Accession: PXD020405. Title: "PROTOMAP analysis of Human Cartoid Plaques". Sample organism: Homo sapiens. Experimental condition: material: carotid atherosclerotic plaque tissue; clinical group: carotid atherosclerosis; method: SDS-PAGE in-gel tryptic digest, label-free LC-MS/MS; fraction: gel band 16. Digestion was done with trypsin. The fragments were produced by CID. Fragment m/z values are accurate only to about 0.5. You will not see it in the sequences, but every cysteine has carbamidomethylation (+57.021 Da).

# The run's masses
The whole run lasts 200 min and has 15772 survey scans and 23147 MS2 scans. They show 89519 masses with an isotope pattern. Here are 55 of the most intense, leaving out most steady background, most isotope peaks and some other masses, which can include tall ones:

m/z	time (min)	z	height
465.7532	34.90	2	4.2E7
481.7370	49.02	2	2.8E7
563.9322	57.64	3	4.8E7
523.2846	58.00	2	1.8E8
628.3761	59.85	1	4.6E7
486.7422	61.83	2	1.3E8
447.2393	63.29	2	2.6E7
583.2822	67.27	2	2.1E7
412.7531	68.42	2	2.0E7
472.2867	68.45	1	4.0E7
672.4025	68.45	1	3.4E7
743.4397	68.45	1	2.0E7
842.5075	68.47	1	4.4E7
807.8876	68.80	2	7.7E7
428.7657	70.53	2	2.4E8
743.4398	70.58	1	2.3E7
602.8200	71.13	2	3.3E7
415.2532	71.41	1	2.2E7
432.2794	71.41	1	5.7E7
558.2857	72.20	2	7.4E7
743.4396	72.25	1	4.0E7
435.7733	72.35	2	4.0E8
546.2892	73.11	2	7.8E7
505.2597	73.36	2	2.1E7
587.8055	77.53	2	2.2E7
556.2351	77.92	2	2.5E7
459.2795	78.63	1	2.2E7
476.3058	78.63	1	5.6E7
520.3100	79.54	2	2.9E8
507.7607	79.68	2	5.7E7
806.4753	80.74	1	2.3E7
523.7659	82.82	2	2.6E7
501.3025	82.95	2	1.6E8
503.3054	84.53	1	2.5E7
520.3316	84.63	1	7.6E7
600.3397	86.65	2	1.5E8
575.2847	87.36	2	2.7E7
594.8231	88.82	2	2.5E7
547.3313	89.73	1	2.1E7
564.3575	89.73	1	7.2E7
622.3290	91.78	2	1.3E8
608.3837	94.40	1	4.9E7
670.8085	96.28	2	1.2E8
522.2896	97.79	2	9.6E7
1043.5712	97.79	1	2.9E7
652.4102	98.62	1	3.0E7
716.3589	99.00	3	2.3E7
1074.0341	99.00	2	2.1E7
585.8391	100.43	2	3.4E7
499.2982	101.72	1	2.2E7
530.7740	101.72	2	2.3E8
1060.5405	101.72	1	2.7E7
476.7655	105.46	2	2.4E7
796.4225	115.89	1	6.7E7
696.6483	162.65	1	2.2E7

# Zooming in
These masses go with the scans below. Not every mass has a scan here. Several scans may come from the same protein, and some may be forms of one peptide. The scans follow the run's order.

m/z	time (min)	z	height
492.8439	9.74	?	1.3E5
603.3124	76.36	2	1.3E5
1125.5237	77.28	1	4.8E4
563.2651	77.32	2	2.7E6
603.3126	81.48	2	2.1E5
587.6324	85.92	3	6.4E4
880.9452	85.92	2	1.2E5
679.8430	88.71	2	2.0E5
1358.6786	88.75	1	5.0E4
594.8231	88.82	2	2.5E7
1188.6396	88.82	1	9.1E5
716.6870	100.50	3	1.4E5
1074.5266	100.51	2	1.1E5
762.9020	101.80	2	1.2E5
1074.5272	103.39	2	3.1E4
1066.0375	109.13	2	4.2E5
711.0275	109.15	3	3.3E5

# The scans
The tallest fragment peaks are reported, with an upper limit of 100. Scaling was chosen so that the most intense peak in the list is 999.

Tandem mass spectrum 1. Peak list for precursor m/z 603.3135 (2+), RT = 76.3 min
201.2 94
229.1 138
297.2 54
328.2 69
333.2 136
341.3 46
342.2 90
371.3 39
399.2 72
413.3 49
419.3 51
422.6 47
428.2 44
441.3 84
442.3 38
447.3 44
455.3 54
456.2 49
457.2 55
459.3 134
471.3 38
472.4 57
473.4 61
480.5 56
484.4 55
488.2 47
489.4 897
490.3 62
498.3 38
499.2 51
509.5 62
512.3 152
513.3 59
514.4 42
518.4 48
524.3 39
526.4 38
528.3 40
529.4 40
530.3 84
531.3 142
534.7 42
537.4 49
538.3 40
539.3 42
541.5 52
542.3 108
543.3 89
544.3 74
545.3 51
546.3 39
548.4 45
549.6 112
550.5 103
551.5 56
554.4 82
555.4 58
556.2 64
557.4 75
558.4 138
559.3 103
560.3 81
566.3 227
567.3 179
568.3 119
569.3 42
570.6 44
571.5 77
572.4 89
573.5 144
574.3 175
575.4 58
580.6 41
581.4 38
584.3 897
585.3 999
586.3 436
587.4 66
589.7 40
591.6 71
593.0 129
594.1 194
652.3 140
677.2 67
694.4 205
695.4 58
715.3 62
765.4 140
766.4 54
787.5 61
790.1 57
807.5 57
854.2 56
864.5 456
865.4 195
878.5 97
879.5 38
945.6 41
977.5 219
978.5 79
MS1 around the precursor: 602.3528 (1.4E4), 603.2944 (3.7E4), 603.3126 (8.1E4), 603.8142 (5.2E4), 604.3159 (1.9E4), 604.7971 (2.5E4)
What each peak is:
y4	419.3
y5	566.3
y6	694.4
y7	807.5
y8	864.5
y9	977.5
y9^2	489.4
b2	229.1
b3	342.2
b4	399.2
b5	512.3
b7	787.5
b9	945.6
a2	201.2
a4	371.3
b5+i	513.3
y6+i	695.4
y8+i	865.4
y9+i	978.5
Matches:
  N[+0.9840]IIGLQM[+15.9949]GTNK (strong, 95%)
From: Calponin-1 (CNN1, P51911)

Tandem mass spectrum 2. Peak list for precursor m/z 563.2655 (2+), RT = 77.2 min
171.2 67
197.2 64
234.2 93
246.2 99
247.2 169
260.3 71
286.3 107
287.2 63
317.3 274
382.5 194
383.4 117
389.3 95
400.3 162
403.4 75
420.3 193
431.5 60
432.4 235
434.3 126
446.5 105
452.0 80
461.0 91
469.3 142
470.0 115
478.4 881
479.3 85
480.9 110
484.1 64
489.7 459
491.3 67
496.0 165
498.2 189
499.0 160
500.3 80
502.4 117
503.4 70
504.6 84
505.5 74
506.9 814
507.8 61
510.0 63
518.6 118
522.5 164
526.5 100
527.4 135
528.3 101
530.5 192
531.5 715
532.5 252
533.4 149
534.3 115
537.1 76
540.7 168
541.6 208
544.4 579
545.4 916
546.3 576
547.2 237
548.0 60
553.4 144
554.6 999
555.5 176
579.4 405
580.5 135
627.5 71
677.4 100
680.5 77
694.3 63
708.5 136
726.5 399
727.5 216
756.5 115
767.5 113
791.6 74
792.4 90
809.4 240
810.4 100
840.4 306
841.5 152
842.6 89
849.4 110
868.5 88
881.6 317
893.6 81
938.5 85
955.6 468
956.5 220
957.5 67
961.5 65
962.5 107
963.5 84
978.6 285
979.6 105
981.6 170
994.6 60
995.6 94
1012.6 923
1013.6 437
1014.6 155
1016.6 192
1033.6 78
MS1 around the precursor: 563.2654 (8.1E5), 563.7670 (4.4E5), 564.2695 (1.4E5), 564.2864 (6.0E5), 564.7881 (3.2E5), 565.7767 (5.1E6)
What each peak is:
y2	260.3
y3	317.3
y4	432.4
y5	579.4
y6	726.5
y7	840.4
y8	955.6
y8^2	478.4
y9	1012.6
y9^2	506.9
b2	171.2
b3	286.3
b4	400.3
b6	694.3
b7	809.4
y6-H2O	708.5
y8-NH3	938.5
y9-H2O	994.6
b6-NH3	677.4
b7-NH3	792.4
b9-H2O	961.5
precursor-H2O^2	554.6
y5+i	580.5
y6+i	727.5
b7+i	810.4
y7+i	841.5
y8+i	956.5
y9+i	1013.6
Matches:
  IGN[+0.9840]NFM[+15.9949]DGLK (moderate, 80%)
  IGNN[+0.9840]FM[+15.9949]DGLK (very weak, 15%)
Localization is not certain.
From: Calponin-1 (CNN1, P51911)

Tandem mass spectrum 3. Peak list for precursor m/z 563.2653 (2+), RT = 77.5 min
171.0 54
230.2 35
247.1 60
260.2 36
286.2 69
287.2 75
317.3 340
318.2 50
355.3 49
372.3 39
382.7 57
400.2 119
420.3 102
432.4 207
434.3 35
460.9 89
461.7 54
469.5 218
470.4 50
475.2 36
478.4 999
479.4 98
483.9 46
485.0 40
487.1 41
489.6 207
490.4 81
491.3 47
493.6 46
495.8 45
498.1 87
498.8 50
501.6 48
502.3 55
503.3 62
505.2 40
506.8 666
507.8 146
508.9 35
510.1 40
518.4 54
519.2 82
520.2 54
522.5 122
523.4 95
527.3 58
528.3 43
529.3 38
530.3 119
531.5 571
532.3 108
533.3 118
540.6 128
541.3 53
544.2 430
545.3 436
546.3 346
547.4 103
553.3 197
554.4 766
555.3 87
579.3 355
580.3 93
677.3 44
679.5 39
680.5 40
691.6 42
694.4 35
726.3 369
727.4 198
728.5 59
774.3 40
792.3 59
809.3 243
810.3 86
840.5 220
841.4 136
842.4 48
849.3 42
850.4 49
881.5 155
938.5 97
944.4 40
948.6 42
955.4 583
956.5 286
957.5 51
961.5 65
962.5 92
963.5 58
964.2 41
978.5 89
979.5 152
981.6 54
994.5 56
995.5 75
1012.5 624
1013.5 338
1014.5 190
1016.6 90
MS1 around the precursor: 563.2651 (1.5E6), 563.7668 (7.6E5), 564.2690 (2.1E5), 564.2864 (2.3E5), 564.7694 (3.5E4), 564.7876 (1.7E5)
What each peak is:
y2	260.2
y3	317.3
y4	432.4
y5	579.3
y6	726.3
y7	840.5
y8	955.4
y8^2	478.4
y9	1012.5
y9^2	506.8
b3	286.2
b4	400.2
b6	694.4
b7	809.3
b9	979.5
y9-H2O	994.5
y9-NH3	995.5
b5-NH3	530.3
b6-NH3	677.3
b7-NH3	792.3
b8-NH3	849.3
b9-H2O	961.5
b9-NH3	962.5
precursor-H2O^2	554.4
y5+i	580.3
y6+i	727.4
b7+i	810.3
y7+i	841.4
y8+i	956.5
b9-NH3+i	963.5
y9+i	1013.5
Matches:
  IGN[+0.9840]NFM[+15.9949]DGLK (strong, 85%)
  IGNN[+0.9840]FM[+15.9949]DGLK (very weak, 15%)
Localization is not certain.
From: Calponin-1 (CNN1, P51911)

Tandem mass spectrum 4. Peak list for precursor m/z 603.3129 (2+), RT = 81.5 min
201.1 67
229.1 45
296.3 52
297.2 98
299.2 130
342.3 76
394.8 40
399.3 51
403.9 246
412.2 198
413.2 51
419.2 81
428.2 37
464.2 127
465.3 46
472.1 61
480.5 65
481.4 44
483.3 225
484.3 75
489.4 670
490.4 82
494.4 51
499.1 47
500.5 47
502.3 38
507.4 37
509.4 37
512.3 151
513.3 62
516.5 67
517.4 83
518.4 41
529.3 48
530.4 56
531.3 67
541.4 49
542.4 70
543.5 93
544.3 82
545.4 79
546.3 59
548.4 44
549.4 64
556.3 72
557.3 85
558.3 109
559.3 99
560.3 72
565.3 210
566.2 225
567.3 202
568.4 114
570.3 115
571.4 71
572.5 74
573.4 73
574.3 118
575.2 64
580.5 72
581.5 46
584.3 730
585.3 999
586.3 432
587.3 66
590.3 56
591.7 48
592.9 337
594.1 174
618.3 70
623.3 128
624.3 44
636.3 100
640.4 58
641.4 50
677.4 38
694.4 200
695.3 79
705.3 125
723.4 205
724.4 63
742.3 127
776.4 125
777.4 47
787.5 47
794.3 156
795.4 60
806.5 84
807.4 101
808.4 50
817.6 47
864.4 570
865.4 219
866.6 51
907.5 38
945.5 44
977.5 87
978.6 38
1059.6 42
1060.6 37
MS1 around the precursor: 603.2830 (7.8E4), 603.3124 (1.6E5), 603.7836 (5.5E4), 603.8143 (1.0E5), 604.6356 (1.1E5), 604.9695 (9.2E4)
Same precursor as scan 1, but 5 min later. Recurring here: scan 1's b9, y4, y5, y6, y7, y8, y9 and y9^2.
What each peak is:
y4	419.2
y5	566.2
y6	694.4
y7	807.4
y8	864.4
y9	977.5
y9^2	489.4
b2	229.1
b3	342.3
b4	399.3
b5	512.3
b6	640.4
b7	787.5
b9	945.5
b10	1059.6
y6-NH3	677.4
b6-NH3	623.3
a2	201.1
b5+i	513.3
b6-NH3+i	624.3
y6+i	695.3
y7+i	808.4
y8+i	865.4
y9+i	978.6
Matches:
  N[+0.9840]IIGLQM[+15.9949]GTNK (very strong, 98%)
From: Calponin-1 (CNN1, P51911)

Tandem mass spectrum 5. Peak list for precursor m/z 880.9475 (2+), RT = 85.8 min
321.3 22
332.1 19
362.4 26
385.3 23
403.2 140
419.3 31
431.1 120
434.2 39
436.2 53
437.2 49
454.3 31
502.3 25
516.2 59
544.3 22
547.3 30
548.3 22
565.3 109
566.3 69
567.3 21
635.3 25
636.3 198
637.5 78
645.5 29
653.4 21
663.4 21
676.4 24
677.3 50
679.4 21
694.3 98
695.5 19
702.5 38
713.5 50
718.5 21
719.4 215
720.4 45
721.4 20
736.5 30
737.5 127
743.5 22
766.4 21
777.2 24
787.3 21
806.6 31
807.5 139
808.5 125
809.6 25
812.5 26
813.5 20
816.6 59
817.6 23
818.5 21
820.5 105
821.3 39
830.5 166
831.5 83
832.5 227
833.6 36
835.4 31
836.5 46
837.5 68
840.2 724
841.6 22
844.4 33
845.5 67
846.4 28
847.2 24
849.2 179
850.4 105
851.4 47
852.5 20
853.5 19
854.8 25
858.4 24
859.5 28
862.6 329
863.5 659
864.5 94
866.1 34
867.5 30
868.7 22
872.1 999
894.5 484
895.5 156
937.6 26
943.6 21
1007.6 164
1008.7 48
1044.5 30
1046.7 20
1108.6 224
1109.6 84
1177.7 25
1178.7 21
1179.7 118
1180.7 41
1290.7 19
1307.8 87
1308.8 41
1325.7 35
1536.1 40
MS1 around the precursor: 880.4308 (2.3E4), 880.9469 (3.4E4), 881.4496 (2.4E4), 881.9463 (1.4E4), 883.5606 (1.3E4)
What each peak is:
y3	362.4
y4	419.3
y5	566.3
y6	694.3
y7	807.5
y8	894.5
y9	1007.6
y10	1108.6
y11	1179.7
y12	1307.8
b4	454.3
b6	653.4
b8	867.5
y6-H2O	676.4
y6-NH3	677.3
y12-NH3	1290.7
b3-H2O	321.3
b4-H2O	436.2
b5-NH3	565.3
b6-H2O	635.3
b6-NH3	636.3
b7-H2O	736.5
b7-NH3	737.5
b9-NH3	937.6
b11-H2O	1177.7
b12-NH3	1325.7
precursor-H2O^2	872.1
y5+i	567.3
b6-NH3+i	637.5
y6+i	695.5
y8+i	895.5
y9+i	1008.7
y10+i	1109.6
y11+i	1180.7
y12+i	1308.8
Matches:
  QPLDQATISLQM[+15.9949]GTNK (very strong, 99%)
From: Calponin-1 (CNN1, P51911)

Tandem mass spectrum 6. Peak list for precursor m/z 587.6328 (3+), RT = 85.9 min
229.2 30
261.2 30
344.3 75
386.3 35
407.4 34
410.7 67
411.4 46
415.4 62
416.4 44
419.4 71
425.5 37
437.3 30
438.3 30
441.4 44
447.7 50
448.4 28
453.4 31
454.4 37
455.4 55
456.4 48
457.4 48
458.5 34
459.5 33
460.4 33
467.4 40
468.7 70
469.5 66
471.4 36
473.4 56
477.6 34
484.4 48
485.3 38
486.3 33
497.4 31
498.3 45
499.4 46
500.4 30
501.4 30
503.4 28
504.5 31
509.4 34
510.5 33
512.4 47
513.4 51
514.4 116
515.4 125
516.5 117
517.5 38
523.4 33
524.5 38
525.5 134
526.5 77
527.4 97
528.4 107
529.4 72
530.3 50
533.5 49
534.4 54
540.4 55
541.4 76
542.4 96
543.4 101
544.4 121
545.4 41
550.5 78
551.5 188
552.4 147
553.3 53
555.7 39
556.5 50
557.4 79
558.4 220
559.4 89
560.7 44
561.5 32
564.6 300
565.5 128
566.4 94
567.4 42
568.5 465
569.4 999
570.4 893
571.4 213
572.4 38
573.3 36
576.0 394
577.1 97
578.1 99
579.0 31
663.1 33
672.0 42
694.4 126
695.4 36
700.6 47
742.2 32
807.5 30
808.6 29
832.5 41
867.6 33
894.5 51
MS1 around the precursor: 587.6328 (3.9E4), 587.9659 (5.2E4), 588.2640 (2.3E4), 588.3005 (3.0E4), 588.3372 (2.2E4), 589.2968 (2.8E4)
What each peak is:
y2	261.2
y6	694.4
b10-H2O^2	525.5
y6+i	695.4
Matches:
  QPLDQATISLQM[+15.9949]GTNK (weak, 55%)
  something unlisted (weak, 45%)
From: Calponin-1 (CNN1, P51911), if the peptide is right

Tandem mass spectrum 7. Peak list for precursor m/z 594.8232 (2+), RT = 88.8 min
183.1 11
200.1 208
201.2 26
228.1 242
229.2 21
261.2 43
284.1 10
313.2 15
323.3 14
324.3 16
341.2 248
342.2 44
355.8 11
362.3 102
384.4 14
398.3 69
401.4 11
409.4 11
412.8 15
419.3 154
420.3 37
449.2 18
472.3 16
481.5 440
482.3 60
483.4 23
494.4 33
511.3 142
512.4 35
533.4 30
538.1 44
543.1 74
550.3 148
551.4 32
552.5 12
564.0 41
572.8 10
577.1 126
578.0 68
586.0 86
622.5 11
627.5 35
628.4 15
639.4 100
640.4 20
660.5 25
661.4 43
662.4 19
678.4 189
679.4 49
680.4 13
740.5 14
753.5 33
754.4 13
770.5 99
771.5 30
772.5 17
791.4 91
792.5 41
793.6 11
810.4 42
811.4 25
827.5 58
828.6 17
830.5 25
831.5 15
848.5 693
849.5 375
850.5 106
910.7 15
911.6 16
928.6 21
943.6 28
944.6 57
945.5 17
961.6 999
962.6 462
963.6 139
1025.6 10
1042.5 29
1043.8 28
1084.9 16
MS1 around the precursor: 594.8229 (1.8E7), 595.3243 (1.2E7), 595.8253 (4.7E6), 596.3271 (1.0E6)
Compared with scan 4, this peptide measures about 16.98 Da lighter. The peaks in common include that scan's y4. Shifted by that mass: that scan's b7 to 770.5, b9 to 928.6, b10 to 1042.5.
What each peak is:
y2	261.2
y3	362.3
y4	419.3
y5	550.3
y6	678.4
y7	791.4
y8	848.5
y9	961.6
y9^2	481.5
b2	228.1
b3	341.2
b4	398.3
b5	511.3
b6	639.4
b7	770.5
b8	827.5
b9	928.6
b10	1042.5
y5-NH3	533.4
y6-H2O	660.5
y6-NH3	661.4
y8-H2O	830.5
y9-H2O	943.6
b5-NH3	494.4
b7-NH3	753.5
b8-NH3	810.4
a2	200.1
precursor-H2O^2	586.0
y4+i	420.3
b5+i	512.4
y5+i	551.4
b6+i	640.4
y6-NH3+i	662.4
y6+i	679.4
b7-NH3+i	754.4
b7+i	771.5
y7+i	792.5
b8-NH3+i	811.4
b8+i	828.6
y8-H2O+i	831.5
y8+i	849.5
y9+i	962.6
Matches:
  NIIGLQMGTNK (very strong, 99%)
From: Calponin-1 (CNN1, P51911)

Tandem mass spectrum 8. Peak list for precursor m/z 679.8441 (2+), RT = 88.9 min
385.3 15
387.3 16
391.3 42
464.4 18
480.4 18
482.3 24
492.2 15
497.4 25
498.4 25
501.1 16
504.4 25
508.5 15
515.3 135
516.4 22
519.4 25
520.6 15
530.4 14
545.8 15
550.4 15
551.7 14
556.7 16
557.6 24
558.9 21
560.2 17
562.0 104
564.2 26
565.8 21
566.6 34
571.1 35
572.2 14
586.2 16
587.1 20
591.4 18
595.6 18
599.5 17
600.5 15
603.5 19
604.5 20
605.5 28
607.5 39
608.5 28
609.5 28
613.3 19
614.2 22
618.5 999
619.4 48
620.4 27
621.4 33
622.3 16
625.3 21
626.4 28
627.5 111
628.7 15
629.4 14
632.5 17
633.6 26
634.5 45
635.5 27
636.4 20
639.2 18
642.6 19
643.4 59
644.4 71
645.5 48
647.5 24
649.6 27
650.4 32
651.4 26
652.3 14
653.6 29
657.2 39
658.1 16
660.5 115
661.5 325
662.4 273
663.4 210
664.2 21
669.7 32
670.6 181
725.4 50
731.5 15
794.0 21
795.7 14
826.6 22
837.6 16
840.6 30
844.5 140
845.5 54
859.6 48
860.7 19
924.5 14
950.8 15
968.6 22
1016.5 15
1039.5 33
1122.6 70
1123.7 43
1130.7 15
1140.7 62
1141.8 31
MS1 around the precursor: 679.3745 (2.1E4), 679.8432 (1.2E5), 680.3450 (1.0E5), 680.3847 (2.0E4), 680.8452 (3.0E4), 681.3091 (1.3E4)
What each peak is:
y4	391.3
y5	519.4
y6	634.5
y8	844.5
b5	515.3
b7	725.4
b8	840.6
b9	968.6
b10	1039.5
b11	1140.7
y8-H2O	826.6
b5-H2O	497.4
b11-H2O	1122.6
precursor-H2O^2	670.6
b5+i	516.4
y8+i	845.5
b11+i	1141.8
Matches:
  LGTDQPLDQATIS (very strong, 99%)
From: Calponin-1 (CNN1, P51911)

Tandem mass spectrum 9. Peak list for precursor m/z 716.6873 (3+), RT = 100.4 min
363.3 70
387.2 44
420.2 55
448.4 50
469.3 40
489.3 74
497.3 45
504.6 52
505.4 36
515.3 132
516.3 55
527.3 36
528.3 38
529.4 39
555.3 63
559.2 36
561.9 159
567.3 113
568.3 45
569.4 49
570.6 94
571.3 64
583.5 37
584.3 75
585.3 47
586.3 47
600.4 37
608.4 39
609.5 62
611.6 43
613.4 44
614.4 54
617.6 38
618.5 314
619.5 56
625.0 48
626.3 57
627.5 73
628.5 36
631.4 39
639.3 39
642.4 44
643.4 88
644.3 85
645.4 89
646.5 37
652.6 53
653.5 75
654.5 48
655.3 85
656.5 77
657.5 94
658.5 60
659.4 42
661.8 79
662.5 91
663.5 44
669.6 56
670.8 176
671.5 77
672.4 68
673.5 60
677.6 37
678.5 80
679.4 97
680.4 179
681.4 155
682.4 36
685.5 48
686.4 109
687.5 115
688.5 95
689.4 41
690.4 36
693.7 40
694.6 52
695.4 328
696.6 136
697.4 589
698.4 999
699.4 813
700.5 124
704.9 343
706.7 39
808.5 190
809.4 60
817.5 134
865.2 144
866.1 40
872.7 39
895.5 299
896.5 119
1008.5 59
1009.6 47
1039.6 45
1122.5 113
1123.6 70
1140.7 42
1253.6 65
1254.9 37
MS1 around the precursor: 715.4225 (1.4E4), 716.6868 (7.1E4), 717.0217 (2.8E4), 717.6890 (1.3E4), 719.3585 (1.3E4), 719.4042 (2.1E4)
Relative to scan 8, the neutral mass is about 789.37 Da heavier. Shared peaks include that scan's b5, b10 and b11.
What each peak is:
y3	363.3
y4	420.2
y5	567.3
y6	695.4
y7	808.5
y8	895.5
y9	1008.5
y15^2	817.5
b4	387.2
b5	515.3
b10	1039.6
b11	1140.7
b12	1253.6
b13^2	670.8
b16^2	865.2
b11-H2O^2	561.9
b12-H2O^2	618.5
a7	697.4
b5+i	516.3
y5+i	568.3
y7+i	809.4
y8+i	896.5
y9+i	1009.6
Matches:
  LGTDQPLDQATISLQM[+15.9949]GTN[+0.9840]K (strong, 95%)
From: Calponin-1 (CNN1, P51911)

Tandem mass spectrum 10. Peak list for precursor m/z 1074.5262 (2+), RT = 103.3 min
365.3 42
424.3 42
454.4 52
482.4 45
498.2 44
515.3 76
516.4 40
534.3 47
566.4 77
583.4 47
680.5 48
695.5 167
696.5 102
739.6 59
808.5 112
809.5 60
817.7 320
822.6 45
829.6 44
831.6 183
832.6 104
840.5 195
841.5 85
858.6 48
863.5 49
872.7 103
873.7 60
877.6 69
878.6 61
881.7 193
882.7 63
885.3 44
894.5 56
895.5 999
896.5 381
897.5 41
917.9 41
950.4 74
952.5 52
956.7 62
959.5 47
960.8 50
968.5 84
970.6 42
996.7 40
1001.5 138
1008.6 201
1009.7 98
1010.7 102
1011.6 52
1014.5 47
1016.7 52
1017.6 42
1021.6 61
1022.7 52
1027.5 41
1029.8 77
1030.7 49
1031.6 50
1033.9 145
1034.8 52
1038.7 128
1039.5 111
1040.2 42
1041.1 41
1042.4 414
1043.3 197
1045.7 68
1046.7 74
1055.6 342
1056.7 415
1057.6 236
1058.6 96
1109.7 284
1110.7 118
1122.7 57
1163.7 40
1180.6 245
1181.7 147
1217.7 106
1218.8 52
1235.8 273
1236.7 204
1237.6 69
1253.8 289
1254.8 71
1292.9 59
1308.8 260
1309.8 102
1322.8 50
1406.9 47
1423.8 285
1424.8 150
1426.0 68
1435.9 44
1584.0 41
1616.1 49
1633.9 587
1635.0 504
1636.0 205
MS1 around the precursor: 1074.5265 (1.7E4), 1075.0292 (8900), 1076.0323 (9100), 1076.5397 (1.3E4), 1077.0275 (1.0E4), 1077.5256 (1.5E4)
The same neutral mass as scan 9, at another charge, but 3 min later. A modification may sit on another residue here, which would move the fragments between the two sites. The peaks in common include that scan's b5, b12, y6, y7, y8, y9 and y15^2.
What each peak is:
y5	566.4
y6	695.5
y7	808.5
y8	895.5
y9	1008.6
y10	1109.7
y11	1180.6
y12	1308.8
y13	1423.8
y15	1633.9
y15^2	817.7
y16^2	881.7
b5	515.3
b8	840.5
b9	968.5
b12	1253.8
y8-H2O	877.6
y11-NH3	1163.7
y16-H2O^2	872.7
b8-H2O	822.6
b10-H2O	1021.6
b11-H2O	1122.7
b12-H2O	1235.8
b13-H2O	1322.8
b14-H2O	1435.9
y7+i	809.5
b8+i	841.5
y8+i	896.5
y9+i	1009.7
y10+i	1110.7
y11+i	1181.7
b12+i	1254.8
y12+i	1309.8
y13+i	1424.8
y15+i	1635.0
Matches:
  LGTDQPLDQATISLQ[+0.9840]M[+15.9949]GTNK (weak, 60%)
  LGTDQPLDQATISLQM[+15.9949]GTN[+0.9840]K (very weak, 35%)
Localization is not certain.
From: Calponin-1 (CNN1, P51911)

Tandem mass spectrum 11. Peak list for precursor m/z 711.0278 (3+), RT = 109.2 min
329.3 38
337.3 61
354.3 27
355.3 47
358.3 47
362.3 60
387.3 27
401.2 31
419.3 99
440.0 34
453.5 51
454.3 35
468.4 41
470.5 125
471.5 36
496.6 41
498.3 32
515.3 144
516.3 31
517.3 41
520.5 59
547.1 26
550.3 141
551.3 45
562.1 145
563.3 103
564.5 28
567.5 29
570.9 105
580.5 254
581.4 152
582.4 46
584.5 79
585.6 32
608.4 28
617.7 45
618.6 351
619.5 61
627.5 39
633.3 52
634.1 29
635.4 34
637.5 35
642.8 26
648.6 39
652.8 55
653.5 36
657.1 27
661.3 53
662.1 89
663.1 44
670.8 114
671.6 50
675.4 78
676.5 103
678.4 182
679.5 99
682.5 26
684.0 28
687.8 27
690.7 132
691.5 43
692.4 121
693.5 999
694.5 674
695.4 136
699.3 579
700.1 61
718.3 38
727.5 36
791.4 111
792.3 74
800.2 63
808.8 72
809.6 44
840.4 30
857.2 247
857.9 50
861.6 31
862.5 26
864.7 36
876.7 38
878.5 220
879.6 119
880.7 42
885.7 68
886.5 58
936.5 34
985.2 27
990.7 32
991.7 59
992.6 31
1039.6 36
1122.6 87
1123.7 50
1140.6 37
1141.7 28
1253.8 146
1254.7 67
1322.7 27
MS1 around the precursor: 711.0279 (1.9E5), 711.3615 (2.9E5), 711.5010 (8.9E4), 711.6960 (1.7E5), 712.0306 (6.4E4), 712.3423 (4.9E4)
Against scan 8, this peptide measures about 772.39 Da heavier. The peaks in common include that scan's b5, b8, b10 and b11.
What each peak is:
y3	362.3
y4	419.3
y5	550.3
y6	678.4
y8	878.5
y9	991.7
b4	387.3
b5	515.3
b8	840.4
b10	1039.6
b11	1140.6
b11^2	570.9
b12	1253.8
b13^2	670.8
b16^2	857.2
b5-NH3	498.3
b11-H2O	1122.6
b11-H2O^2	562.1
b12-H2O^2	618.6
b13-H2O	1322.7
b13-H2O^2	662.1
y7 or b15^2	791.4
b5+i	516.3
y5+i	551.3
y6+i	679.5
y8+i	879.6
y9+i	992.6
b11-H2O+i	1123.7
b11+i	1141.7
b12+i	1254.7
Matches:
  LGTDQPLDQATISLQMGTNK (very strong, 99%)
From: Calponin-1 (CNN1, P51911)

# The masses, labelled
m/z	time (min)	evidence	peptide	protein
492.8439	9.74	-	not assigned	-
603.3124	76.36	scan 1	N[+0.9840]IIGLQM[+15.9949]GTNK	CNN1
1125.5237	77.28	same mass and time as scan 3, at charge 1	IGN[+0.9840]NFM[+15.9949]DGLK (site uncertain)	CNN1
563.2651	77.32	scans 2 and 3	IGN[+0.9840]NFM[+15.9949]DGLK (site uncertain)	CNN1
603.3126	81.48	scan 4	N[+0.9840]IIGLQM[+15.9949]GTNK	CNN1
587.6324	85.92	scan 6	QPLDQATISLQM[+15.9949]GTNK (uncertain)	CNN1, if the peptide is right
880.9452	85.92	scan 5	QPLDQATISLQM[+15.9949]GTNK	CNN1
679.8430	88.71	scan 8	LGTDQPLDQATIS	CNN1
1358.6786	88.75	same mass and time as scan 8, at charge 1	LGTDQPLDQATIS	CNN1
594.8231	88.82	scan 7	NIIGLQMGTNK	CNN1
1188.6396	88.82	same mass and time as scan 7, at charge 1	NIIGLQMGTNK	CNN1
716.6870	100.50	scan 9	LGTDQPLDQATISLQM[+15.9949]GTN[+0.9840]K	CNN1
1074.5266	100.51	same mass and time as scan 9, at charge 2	LGTDQPLDQATISLQM[+15.9949]GTN[+0.9840]K	CNN1
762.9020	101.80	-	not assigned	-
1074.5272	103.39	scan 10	LGTDQPLDQATISLQ[+0.9840]M[+15.9949]GTNK (site uncertain)	CNN1
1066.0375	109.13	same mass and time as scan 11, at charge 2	LGTDQPLDQATISLQMGTNK	CNN1
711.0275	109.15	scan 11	LGTDQPLDQATISLQMGTNK	CNN1

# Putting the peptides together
- Scans 1, 2, 3, 4, 5, 7, 8, 9, 10 and 11: 5 peptides of Calponin-1 (CNN1, P51911). These scans cover residues 46-55, 162-172 and 193-212 of its 297 residues. Scan 6 may belong here too.